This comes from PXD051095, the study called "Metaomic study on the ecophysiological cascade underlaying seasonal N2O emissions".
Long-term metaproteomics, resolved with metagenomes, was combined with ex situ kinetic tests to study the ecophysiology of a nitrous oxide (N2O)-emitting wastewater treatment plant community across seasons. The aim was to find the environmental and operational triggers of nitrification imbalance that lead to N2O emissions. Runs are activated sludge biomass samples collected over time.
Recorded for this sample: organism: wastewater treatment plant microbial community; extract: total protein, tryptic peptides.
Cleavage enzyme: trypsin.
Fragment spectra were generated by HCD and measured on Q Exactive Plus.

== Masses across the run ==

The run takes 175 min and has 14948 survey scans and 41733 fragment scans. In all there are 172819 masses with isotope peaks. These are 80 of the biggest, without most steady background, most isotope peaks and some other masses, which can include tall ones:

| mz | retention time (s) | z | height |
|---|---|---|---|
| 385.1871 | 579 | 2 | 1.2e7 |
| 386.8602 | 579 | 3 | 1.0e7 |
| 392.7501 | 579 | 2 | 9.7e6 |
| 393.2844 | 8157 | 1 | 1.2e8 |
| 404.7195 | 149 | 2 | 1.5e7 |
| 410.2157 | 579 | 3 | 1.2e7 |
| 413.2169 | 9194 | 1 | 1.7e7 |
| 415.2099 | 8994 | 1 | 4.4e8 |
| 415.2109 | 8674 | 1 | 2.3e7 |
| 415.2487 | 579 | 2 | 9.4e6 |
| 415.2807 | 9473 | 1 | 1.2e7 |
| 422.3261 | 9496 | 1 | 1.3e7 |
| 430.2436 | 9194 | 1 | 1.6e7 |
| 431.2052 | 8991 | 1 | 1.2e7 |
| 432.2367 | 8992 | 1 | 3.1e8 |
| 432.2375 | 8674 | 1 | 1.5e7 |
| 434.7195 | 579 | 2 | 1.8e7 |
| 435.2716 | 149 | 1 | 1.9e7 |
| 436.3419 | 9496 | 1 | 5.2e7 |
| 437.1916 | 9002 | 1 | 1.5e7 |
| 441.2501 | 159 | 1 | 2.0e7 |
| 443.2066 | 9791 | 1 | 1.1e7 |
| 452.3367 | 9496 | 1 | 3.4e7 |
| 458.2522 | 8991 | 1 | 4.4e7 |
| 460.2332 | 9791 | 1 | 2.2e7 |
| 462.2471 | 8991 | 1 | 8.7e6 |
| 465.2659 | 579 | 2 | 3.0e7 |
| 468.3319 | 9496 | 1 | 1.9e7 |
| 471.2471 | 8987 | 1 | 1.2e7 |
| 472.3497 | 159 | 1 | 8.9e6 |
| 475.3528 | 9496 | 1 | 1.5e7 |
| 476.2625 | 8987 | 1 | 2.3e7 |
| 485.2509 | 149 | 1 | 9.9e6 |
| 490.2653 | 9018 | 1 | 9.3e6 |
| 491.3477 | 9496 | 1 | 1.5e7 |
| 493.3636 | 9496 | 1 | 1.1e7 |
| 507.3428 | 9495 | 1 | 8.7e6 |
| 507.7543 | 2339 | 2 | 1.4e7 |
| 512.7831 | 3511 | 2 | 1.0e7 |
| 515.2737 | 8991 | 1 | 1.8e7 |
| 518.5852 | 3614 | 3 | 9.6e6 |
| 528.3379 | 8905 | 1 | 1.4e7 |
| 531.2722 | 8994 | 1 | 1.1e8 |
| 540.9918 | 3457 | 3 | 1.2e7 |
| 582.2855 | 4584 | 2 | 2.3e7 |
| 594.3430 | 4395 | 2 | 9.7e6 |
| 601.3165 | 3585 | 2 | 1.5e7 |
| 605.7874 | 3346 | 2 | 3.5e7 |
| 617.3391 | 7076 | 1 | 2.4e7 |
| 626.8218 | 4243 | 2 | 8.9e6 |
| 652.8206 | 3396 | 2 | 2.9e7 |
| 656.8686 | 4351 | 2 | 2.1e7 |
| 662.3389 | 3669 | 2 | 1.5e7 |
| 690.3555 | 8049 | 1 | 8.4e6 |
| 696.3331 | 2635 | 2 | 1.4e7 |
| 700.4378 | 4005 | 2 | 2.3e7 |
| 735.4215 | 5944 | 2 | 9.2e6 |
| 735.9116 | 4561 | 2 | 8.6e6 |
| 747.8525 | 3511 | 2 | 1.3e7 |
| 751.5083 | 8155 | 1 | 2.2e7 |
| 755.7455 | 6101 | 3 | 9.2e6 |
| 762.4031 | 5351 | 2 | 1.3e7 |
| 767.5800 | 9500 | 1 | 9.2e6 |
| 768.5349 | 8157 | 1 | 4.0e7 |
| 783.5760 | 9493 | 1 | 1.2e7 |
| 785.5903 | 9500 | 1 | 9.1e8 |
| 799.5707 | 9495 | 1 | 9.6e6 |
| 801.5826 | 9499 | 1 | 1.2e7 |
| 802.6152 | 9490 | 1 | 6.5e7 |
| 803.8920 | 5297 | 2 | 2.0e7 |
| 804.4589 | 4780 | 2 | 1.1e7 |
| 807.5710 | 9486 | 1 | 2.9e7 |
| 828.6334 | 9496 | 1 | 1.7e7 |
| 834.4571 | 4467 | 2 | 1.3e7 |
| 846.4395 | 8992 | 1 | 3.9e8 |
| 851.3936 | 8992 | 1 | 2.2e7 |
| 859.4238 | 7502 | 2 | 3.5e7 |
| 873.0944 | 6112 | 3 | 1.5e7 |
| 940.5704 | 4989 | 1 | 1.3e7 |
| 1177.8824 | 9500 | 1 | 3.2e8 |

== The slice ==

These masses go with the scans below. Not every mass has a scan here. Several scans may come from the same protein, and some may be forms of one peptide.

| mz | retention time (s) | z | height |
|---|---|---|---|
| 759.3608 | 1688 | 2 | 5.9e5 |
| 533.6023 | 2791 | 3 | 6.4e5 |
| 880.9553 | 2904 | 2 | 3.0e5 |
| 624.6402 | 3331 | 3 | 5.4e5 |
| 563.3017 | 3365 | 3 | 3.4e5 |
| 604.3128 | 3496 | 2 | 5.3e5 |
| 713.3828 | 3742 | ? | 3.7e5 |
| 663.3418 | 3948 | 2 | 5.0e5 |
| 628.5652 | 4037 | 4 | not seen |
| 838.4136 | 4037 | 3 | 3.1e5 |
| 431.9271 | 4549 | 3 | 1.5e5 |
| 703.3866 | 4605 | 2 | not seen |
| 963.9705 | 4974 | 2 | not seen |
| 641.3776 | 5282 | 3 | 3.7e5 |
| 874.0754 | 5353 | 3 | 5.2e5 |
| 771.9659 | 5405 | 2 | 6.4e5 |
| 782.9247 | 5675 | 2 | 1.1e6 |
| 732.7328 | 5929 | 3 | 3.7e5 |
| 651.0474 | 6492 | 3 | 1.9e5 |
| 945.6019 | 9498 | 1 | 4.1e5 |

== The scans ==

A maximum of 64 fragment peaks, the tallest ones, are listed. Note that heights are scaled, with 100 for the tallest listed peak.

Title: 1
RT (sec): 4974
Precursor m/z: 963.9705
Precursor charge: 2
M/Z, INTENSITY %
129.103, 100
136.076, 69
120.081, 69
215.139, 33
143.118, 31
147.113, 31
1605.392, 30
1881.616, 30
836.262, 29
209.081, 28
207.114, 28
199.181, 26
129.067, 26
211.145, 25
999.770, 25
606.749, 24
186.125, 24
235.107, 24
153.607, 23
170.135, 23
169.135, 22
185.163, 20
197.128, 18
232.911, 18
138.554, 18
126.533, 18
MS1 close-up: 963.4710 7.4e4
Possible peptides: unknown

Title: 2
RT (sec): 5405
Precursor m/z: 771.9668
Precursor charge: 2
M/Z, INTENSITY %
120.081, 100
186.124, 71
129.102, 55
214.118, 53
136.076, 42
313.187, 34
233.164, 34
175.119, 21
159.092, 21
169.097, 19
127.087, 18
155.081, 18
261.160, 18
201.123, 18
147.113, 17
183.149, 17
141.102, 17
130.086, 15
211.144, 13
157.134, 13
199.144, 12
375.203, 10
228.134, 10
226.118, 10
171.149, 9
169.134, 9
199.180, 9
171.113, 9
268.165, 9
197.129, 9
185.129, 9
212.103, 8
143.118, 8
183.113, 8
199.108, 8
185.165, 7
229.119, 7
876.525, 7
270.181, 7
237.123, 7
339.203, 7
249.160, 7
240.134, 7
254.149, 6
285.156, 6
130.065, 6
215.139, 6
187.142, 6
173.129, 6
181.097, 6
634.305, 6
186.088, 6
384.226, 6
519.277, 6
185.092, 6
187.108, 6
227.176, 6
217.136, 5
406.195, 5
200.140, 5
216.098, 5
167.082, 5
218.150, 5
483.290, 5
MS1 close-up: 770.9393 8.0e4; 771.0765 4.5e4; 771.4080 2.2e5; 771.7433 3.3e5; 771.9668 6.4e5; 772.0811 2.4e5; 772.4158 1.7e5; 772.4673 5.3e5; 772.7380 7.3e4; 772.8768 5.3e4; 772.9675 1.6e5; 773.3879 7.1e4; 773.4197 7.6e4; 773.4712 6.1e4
Possible peptides:
1. NVVVAIAPTYLALAK (prob. 90%)
From: Triosephosphate isomerase (tpiA, A0A6A7RSH1, Candidatus Accumulibacter)
Interpreted peaks:
ion	m/z
y1-H2O	129.102
y1-NH3	130.086
Imm-Y	136.076
y1	147.113
a2	186.124
y2-H2O	200.140
y2-NH3	201.123
b2	214.118
y2	218.150
int. VVA	270.181
b3	313.187
b5	483.290
y8	876.525

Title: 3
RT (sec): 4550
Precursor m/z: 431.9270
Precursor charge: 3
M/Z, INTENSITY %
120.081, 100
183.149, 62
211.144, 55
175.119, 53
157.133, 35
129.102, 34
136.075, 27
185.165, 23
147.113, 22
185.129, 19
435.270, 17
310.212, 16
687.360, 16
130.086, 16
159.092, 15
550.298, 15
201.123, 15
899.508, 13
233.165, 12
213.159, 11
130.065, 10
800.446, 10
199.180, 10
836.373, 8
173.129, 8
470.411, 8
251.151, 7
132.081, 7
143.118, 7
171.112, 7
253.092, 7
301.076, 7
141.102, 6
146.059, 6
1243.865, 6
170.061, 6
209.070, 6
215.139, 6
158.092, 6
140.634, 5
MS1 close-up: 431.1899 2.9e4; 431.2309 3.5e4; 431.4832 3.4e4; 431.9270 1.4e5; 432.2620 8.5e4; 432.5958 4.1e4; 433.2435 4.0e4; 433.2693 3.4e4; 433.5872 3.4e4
Possible peptides:
1. IAPLVIHDLFR (prob. 98%)
From: Diiron oxygenase (BN381_240010, R4YYP0, Candidatus Neomicrothrix)
Interpreted peaks:
ion	m/z
Imm-F	120.081
a2	157.133
y1-NH3	158.092
y1	175.119
b2	185.129
int. PLV	310.212
y3	435.270
y4	550.298
y5	687.360
y6	800.446
y7	899.508

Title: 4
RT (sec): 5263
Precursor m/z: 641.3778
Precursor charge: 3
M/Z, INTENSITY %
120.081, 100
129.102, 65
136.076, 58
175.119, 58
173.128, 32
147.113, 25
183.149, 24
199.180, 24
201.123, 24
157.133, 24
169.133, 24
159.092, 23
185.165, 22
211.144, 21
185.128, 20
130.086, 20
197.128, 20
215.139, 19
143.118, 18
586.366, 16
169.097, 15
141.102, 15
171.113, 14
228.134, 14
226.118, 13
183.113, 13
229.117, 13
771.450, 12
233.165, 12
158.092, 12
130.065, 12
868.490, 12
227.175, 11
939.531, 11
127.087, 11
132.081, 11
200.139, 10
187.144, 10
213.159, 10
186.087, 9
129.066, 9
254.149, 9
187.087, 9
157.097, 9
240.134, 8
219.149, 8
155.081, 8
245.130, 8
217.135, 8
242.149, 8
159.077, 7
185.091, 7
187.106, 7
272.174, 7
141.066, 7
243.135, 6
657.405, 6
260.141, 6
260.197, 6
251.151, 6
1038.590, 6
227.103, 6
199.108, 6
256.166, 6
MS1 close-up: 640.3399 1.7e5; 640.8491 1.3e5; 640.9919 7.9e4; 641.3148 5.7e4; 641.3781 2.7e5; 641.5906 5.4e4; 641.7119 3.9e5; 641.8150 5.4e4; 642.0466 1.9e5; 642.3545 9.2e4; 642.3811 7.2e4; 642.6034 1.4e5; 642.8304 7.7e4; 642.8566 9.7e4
Possible peptides:
1. VSTRPVLDAVINAGILQR (prob. 90%)
From: Diiron oxygenase (BN381_240010, R4YYP0, Candidatus Neomicrothrix)
Interpreted peaks:
ion	m/z
y1-NH3	158.092
b2-H2O	169.097
y1	175.119
b2	187.106
y5	586.366
y6	657.405
y7	771.450
b8	868.490
b9	939.531
b10	1038.590

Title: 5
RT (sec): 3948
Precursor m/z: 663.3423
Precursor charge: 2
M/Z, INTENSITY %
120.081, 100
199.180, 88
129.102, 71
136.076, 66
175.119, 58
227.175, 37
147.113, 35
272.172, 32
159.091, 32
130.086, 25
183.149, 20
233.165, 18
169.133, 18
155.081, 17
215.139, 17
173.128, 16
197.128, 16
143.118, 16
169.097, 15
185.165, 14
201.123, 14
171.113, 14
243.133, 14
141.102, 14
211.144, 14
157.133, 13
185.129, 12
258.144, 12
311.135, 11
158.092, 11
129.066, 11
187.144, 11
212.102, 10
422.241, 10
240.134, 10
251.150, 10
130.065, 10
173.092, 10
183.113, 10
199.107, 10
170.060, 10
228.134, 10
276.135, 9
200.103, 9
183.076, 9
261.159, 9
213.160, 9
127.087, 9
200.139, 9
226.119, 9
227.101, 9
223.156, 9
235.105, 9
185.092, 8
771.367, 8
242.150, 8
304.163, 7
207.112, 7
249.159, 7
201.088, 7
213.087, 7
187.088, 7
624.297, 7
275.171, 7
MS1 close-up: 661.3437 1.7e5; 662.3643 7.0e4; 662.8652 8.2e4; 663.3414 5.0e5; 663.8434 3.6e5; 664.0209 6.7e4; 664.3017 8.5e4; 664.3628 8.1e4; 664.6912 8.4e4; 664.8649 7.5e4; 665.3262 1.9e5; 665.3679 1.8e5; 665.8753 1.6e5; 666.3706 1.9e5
Possible peptides:
1. LLEAQFSDFQK (prob. 99%)
From: Granule-associated-like protein (CRU78_06635, A0A6A7RSZ4, Candidatus Accumulibacter)
Interpreted peaks:
ion	m/z
Imm-F	120.081
y1-H2O	129.102
y1-NH3	130.086
y1	147.113
a2	199.180
b2	227.175
y2-NH3	258.144
y2	275.171
y3	422.241
y5	624.297
y6	771.367

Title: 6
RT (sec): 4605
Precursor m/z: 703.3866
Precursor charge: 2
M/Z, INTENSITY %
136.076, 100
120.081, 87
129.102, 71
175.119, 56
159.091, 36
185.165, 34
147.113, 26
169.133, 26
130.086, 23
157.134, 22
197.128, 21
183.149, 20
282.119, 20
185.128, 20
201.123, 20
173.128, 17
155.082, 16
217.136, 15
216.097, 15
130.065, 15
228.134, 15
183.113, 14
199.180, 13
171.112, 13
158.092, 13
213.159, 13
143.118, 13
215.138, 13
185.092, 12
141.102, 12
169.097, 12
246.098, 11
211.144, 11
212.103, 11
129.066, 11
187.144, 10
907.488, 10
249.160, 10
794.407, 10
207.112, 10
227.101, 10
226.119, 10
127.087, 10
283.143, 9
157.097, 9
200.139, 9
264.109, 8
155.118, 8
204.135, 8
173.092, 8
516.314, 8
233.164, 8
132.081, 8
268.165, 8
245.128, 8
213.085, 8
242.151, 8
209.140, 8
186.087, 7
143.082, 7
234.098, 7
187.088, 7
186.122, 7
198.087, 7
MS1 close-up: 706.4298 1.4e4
Possible peptides:
1. VLNTAIYDEVLR (prob. 90%)
From: Cysteine synthase (cysK1, A0A080LW47, Candidatus Accumulibacter)
Interpreted peaks:
ion	m/z
Imm-Y	136.076
y1-NH3	158.092
y1	175.119
a2	185.165
b2	213.159
y4	516.314
y6	794.407
y7	907.488

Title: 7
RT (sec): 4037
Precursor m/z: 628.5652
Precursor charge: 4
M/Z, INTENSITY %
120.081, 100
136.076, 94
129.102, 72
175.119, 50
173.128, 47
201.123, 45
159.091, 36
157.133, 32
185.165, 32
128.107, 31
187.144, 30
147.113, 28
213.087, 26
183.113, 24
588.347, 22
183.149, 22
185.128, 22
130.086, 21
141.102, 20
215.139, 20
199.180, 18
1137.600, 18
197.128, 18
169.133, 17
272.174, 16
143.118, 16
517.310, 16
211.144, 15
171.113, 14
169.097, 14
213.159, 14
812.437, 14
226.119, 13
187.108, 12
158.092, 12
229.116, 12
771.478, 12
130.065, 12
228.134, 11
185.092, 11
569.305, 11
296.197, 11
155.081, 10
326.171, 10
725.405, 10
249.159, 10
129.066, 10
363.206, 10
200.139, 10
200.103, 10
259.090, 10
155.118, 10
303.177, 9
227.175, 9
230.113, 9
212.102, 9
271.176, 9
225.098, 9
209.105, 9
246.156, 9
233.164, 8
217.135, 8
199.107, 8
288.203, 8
Possible peptides:
1. VTIWGNHSSTQYPDLSHATIGAR (prob. 90%)
From: Malate dehydrogenase (mdh, R4Z1M3, Candidatus Neomicrothrix)
Interpreted peaks:
ion	m/z
Imm-Y	136.076
y1-NH3	158.092
Imm-W	159.091
a2	173.128
y1	175.119
b2-H2O	183.113
b2	201.123
y2	246.156
b3-H2O	296.197
y3	303.177
int. PDL	326.171
y7++	363.206
y5	517.310
y11++	569.305
y6	588.347
y7	725.405
y8	812.437
y11	1137.600

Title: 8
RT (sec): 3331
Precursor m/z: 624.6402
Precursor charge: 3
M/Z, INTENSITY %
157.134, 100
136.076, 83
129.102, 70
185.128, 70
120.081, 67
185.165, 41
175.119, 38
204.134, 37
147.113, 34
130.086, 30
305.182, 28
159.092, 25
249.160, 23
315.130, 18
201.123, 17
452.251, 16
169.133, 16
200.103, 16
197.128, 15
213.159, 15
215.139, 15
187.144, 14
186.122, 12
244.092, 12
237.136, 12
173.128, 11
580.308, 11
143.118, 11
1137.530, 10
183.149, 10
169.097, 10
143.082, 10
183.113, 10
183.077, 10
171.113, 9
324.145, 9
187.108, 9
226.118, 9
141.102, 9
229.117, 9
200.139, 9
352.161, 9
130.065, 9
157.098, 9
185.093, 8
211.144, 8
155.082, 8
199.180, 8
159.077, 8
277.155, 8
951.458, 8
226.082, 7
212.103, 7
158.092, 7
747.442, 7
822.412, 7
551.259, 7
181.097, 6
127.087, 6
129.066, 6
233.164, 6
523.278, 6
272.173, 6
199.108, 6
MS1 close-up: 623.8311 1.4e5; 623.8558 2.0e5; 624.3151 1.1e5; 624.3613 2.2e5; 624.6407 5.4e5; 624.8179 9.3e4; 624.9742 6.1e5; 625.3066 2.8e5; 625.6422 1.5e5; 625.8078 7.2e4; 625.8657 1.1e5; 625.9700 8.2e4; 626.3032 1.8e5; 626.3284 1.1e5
Possible peptides:
1. LAAQDVHWENQGAFTGK (prob. 99%)
From: Triosephosphate isomerase (tpiA, A0A6A7RSH1, Candidatus Accumulibacter)
Interpreted peaks:
ion	m/z
Imm-F	120.081
y1-H2O	129.102
y1-NH3	130.086
y1	147.113
a2	157.134
Imm-W	159.092
b2	185.128
y2-H2O	186.122
y2-NH3	187.108
y2	204.134
y3	305.182
int. AQD	315.130
int. DVH	352.161
y4	452.251
y6	580.308
y8	822.412
y9	951.458
y10	1137.530

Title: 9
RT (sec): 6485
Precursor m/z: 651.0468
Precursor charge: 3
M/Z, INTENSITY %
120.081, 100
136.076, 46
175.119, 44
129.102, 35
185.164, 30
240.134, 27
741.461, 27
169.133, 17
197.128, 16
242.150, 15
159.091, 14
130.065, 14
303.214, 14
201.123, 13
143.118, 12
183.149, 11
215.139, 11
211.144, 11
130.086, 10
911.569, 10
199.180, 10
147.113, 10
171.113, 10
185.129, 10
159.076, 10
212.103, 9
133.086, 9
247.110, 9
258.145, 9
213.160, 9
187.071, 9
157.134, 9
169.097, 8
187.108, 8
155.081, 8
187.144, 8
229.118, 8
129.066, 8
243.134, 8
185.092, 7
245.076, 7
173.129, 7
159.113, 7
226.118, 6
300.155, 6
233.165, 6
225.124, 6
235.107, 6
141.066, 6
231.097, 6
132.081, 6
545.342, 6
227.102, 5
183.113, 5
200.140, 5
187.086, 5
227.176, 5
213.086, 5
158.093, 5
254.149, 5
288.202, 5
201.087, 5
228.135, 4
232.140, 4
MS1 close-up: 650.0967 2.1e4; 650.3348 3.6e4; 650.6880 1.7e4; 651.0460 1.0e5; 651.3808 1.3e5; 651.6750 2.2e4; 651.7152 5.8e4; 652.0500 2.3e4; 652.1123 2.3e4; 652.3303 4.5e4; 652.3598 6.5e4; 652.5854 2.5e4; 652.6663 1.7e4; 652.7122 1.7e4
Possible peptides:
1. ASVLQLADELGIPVIEKR (prob. 90%)
From: Branched-chain-amino-acid aminotransferase (ilvE, A0ABX1TSQ9, Candidatus Accumulibacter)
Interpreted peaks:
ion	m/z
b2-H2O	141.066
y1-NH3	158.093
b2	159.076
y1	175.119
b3-H2O	240.134
b3	258.145
int. LAD	300.155
y2	303.214
y4	545.342
y6	741.461
y8	911.569

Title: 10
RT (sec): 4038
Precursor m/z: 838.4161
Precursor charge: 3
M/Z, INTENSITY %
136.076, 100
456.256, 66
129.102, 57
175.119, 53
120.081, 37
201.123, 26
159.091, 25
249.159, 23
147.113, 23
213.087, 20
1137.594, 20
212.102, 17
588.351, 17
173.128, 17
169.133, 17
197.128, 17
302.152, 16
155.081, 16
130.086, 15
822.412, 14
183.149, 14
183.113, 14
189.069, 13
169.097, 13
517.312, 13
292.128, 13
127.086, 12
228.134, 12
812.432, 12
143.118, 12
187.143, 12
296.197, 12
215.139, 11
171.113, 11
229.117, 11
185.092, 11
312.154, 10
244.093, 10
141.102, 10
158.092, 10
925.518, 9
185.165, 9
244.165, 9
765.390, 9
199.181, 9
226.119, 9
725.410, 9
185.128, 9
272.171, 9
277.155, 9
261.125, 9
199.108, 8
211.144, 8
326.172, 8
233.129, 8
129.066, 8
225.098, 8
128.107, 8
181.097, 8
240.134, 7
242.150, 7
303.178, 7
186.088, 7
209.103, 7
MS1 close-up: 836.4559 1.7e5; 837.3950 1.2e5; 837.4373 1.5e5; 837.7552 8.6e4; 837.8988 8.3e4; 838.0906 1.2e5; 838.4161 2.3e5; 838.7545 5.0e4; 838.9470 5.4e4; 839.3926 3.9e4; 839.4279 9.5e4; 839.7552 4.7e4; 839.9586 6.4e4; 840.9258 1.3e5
Possible peptides:
1. VTIWGN[Deamidated]HSSTQYPDLSHATIGAR as its M+1 isotope (prob. 50%)
2. VTIWGNHSSTQYPDLSHATIGAR as its M+2 isotope (prob. 40%)
From: Malate dehydrogenase (mdh, R4Z1M3, Candidatus Neomicrothrix)
Interpreted peaks for the first candidate:
ion	m/z
Imm-Y	136.076
y1-NH3	158.092
Imm-W	159.091
a2	173.128
y1	175.119
b2-H2O	183.113
b2	201.123
int. IGA	242.150
b3-H2O	296.197
y3	303.178
int. PDL	326.172
y5	517.312
y6	588.351
y7	725.410
y14++	765.390
y8	812.432
y9	925.518
y11	1137.594

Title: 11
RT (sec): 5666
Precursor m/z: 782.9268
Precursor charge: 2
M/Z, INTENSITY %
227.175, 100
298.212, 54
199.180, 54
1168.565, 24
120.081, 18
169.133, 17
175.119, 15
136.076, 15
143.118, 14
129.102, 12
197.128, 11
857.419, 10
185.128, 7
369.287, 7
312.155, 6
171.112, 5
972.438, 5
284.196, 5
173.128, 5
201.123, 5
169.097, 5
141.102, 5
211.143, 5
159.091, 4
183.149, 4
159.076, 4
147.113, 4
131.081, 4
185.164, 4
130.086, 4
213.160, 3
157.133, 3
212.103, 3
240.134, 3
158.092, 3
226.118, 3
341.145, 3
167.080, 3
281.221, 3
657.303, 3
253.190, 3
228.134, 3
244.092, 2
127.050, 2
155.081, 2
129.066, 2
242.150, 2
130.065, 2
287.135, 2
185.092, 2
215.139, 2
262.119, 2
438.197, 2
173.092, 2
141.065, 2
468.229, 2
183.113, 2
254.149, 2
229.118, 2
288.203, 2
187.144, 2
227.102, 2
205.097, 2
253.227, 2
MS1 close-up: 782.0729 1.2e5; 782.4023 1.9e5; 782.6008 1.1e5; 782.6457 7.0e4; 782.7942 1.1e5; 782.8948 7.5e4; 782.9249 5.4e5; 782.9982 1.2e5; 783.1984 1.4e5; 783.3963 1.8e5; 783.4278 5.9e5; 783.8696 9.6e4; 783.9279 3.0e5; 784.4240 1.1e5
Possible peptides:
1. LLAVPVDSLTSMYR (prob. 99%)
From: Inorganic pyrophosphatase (ppa, A0A5S4EQT8, Candidatus Accumulibacter)
Interpreted peaks:
ion	m/z
Imm-Y	136.076
int. AV-CO	143.118
int. LA-CO	157.133
y1-NH3	158.092
int. VP-CO	169.133
int. AV	171.112
int. SL-CO	173.128
y1	175.119
int. SL-H2O	183.113
int. LA	185.128
int. LT-CO	187.144
int. VP	197.128
a2	199.180
int. SL	201.123
int. LT	215.139
b2	227.175
int. LAV	284.196
b3	298.212
int. PVD	312.155
y5	657.303
y7	857.419
y8	972.438
y10	1168.565

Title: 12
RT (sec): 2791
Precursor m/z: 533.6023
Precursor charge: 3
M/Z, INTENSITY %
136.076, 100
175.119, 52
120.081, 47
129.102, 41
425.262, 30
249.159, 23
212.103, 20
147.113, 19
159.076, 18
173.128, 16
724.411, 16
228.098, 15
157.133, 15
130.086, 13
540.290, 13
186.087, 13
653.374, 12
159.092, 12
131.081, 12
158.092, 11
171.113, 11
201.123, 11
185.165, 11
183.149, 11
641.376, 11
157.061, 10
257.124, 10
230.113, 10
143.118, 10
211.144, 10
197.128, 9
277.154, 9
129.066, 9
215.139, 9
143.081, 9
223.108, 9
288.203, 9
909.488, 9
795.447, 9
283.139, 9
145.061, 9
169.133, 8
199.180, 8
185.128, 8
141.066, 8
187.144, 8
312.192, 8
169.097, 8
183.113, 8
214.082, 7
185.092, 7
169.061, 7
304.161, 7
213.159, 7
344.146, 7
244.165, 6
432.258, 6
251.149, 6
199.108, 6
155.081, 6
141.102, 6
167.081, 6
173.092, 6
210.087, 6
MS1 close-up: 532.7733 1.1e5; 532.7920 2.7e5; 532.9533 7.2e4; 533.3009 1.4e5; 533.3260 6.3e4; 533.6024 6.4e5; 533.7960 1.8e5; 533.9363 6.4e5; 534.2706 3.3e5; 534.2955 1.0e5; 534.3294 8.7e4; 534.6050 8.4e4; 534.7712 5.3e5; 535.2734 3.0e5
Possible peptides:
1. GSSSAASAANAAIDHIR (prob. 99%)
From: Malate dehydrogenase (mdh, R4Z1M3, Candidatus Neomicrothrix)
Interpreted peaks:
ion	m/z
b2	145.061
y1-NH3	158.092
y1	175.119
int. SAA-H2O	212.103
b3-H2O	214.082
int. SAA	230.113
int. AAN	257.124
y2	288.203
y3	425.262
y4	540.290
y5	653.374
y6	724.411
y7	795.447
y8	909.488

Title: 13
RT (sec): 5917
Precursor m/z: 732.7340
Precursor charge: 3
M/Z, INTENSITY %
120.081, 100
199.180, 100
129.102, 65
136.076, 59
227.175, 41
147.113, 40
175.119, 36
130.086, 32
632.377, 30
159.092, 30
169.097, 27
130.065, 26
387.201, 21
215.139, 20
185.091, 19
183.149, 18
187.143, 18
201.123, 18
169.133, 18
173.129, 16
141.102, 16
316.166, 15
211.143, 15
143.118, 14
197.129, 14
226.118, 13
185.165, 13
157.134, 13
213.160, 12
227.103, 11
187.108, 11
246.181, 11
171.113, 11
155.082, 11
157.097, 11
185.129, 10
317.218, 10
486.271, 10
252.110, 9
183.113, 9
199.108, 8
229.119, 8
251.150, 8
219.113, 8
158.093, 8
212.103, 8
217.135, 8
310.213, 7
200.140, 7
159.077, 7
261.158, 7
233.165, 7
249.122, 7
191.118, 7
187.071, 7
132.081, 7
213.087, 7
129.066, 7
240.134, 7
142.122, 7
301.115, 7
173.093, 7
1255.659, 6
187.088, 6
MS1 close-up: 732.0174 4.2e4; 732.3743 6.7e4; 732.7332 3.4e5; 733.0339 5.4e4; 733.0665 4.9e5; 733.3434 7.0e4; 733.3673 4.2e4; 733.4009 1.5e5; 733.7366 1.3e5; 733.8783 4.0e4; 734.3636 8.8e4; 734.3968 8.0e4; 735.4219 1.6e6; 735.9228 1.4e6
Possible peptides:
1. ILTTANDVIHNWSVPAFAVK (prob. 90%)
From: Cytochrome c oxidase subunit 2 (coxB, A0ABX1TTP6, Candidatus Accumulibacter)
Interpreted peaks:
ion	m/z
Imm-F	120.081
y1-H2O	129.102
y1-NH3	130.086
y1	147.113
Imm-W	159.092
a2	199.180
b2	227.175
y2	246.181
int. AND	301.115
b3-H2O	310.213
int. PAF	316.166
y3	317.218
int. PAFA	387.201
int. PAFAV	486.271
y6	632.377
y11	1255.659

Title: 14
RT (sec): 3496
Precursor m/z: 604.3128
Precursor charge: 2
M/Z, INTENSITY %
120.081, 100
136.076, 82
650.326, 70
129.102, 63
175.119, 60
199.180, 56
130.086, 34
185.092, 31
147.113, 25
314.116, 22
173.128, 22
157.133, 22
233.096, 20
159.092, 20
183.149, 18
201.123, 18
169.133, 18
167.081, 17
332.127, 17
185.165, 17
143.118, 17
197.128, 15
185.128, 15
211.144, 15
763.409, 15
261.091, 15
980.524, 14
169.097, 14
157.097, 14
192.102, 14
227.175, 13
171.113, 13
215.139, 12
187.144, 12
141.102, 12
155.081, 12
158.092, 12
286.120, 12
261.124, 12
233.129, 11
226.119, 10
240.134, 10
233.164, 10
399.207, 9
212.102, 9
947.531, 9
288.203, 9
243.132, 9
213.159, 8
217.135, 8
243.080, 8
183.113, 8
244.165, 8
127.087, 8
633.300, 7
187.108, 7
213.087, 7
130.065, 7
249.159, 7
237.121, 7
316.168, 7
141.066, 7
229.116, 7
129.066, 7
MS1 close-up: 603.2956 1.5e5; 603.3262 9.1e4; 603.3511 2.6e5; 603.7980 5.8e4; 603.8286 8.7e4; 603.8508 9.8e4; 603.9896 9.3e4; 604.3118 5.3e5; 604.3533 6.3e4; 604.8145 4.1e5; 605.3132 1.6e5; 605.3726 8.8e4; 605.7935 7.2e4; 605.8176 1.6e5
Possible peptides:
1. EMALLPYTNR (prob. 99%)
From: Small ribosomal subunit protein bS18 (rpsR, R4YW08, Candidatus Neomicrothrix)
Interpreted peaks:
ion	m/z
Imm-Y	136.076
y1-NH3	158.092
y1	175.119
a2	233.096
b2-H2O	243.080
b2	261.091
b3-H2O	314.116
int. MAL	316.168
b3	332.127
y5-NH3	633.300
y5	650.326
y6	763.409
y8	947.531

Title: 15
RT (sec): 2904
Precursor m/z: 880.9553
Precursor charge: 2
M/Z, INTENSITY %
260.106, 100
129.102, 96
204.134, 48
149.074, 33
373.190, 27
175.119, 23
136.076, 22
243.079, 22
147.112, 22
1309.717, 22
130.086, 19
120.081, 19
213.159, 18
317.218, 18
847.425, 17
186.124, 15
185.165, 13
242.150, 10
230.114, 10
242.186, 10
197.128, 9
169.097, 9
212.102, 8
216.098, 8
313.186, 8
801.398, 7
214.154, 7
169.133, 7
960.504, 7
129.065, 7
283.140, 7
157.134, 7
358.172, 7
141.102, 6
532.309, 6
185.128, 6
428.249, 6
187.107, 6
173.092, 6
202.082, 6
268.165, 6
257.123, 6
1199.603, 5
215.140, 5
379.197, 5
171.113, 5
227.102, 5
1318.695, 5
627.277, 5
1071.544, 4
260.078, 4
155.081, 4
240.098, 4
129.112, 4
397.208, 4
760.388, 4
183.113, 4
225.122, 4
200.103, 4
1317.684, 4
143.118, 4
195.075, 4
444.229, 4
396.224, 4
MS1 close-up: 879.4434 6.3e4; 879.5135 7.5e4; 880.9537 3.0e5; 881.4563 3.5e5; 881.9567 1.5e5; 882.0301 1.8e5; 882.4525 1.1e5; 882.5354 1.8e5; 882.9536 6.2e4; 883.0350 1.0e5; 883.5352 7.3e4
Possible peptides:
1. MQLATQQLSNNSQIGK (prob. 99%)
From: Large ribosomal subunit protein uL29 (rpmC, A0A6A7RWM8, Candidatus Accumulibacter)
Interpreted peaks:
ion	m/z
y1-H2O	129.102
y1-NH3	130.086
int. IG-CO	143.118
y1	147.112
int. AT-H2O	155.081
int. LA-CO	157.134
int. IG	171.113
int. AT	173.092
int. LA	185.128
y2-H2O	186.124
y2-NH3	187.107
int. SN	202.082
y2	204.134
int. TQ-H2O	212.102
int. QL-CO	214.154
int. SQ	216.098
int. TQ	230.114
int. QL	242.150
b2-NH3	243.079
int. QQ	257.123
b2	260.106
int. QLA	313.186
y3	317.218
int. TQQ	358.172
b3	373.190
y4-NH3	428.249
b4	444.229
y5	532.309
y7	760.388
b7	801.398
y8	847.425
y9	960.504
y10-NH3	1071.544
y11-NH3	1199.603
y12	1317.684
y12 M+1	1318.695

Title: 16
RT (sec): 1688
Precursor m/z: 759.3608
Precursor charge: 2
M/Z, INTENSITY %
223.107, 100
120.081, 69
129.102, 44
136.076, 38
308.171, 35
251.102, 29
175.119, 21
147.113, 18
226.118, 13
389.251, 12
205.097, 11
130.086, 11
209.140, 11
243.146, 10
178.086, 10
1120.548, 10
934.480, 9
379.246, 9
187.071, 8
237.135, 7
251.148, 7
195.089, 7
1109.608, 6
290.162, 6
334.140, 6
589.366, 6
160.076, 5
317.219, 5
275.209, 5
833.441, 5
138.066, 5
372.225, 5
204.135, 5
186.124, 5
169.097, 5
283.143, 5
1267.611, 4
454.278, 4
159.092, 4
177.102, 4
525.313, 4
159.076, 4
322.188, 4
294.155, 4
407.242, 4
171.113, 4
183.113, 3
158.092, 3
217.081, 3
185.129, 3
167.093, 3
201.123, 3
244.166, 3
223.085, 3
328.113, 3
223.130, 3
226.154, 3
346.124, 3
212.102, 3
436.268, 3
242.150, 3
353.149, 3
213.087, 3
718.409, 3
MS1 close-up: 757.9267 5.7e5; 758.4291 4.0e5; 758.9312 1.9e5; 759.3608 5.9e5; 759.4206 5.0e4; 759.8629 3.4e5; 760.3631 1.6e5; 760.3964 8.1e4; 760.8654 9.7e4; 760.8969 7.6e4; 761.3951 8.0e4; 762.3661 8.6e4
Possible peptides:
1. SYFGETDETVNKK (prob. 99%)
From: Triosephosphate isomerase (tpiA, A0A6A7RSH1, Candidatus Accumulibacter)
Interpreted peaks:
ion	m/z
Imm-F	120.081
y1-H2O	129.102
y1-NH3	130.086
Imm-Y	136.076
y1	147.113
int. GE-CO	159.076
int. FG-CO	177.102
int. TV-H2O	183.113
int. GE	187.071
int. TV	201.123
int. FG	205.097
int. TD	217.081
a2	223.107
int. NK	243.146
b2	251.102
y2	275.209
int. ETD-H2O	328.113
int. FGE	334.140
int. ETD	346.124
y3-NH3	372.225
y3	389.251
y5	589.366
y6	718.409
y7	833.441
y8	934.480
y10	1120.548
y11	1267.611

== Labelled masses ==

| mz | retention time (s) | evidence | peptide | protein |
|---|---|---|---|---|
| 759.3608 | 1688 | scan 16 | SYFGETDETVNKK | tpiA |
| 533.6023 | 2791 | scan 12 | GSSSAASAANAAIDHIR | mdh |
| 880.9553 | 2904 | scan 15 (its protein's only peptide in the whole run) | MQLATQQLSNNSQIGK | rpmC (rests on one peptide) |
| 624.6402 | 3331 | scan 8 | LAAQDVHWENQGAFTGK | tpiA |
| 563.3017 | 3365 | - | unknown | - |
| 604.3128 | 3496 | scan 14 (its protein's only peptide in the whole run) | EMALLPYTNR | rpsR (rests on one peptide) |
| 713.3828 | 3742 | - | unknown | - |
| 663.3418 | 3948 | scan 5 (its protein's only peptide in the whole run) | LLEAQFSDFQK | Granule-associated-like protein (A0A6A7RSZ4) (rests on one peptide) |
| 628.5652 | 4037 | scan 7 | VTIWGNHSSTQYPDLSHATIGAR | mdh |
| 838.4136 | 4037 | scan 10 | VTIWGN[Deamidated]HSSTQYPDLSHATIGAR as its M+1 isotope (uncertain) | mdh |
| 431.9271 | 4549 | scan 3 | IAPLVIHDLFR | Diiron oxygenase (R4YYP0) |
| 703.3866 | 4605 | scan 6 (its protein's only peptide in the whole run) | VLNTAIYDEVLR | cysK1 (rests on one peptide) |
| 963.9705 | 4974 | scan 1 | unknown | - |
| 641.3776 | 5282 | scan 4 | VSTRPVLDAVINAGILQR | Diiron oxygenase (R4YYP0) |
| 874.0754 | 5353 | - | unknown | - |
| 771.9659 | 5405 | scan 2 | NVVVAIAPTYLALAK | tpiA |
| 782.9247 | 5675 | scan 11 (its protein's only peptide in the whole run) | LLAVPVDSLTSMYR | ppa (rests on one peptide) |
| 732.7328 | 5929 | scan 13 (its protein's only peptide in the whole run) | ILTTANDVIHNWSVPAFAVK | coxB (rests on one peptide) |
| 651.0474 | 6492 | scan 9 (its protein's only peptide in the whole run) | ASVLQLADELGIPVIEKR | ilvE (rests on one peptide) |
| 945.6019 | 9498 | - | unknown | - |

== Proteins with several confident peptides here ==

- Scans 2, 8 and 16: 3 peptides of Triosephosphate isomerase (tpiA, A0A6A7RSH1, Candidatus Accumulibacter). These scans cover residues 35-49, 61-77 and 100-112 of its 255 residues.
- Scans 3 and 4: 2 peptides of Diiron oxygenase (BN381_240010, R4YYP0, Candidatus Neomicrothrix). These scans cover residues 220-230 and 264-281 of its 314 residues.
- Scans 7, 10 and 12: 2 peptides of Malate dehydrogenase (mdh, R4Z1M3, Candidatus Neomicrothrix). These scans cover residues 183-205 and 236-252 of its 329 residues.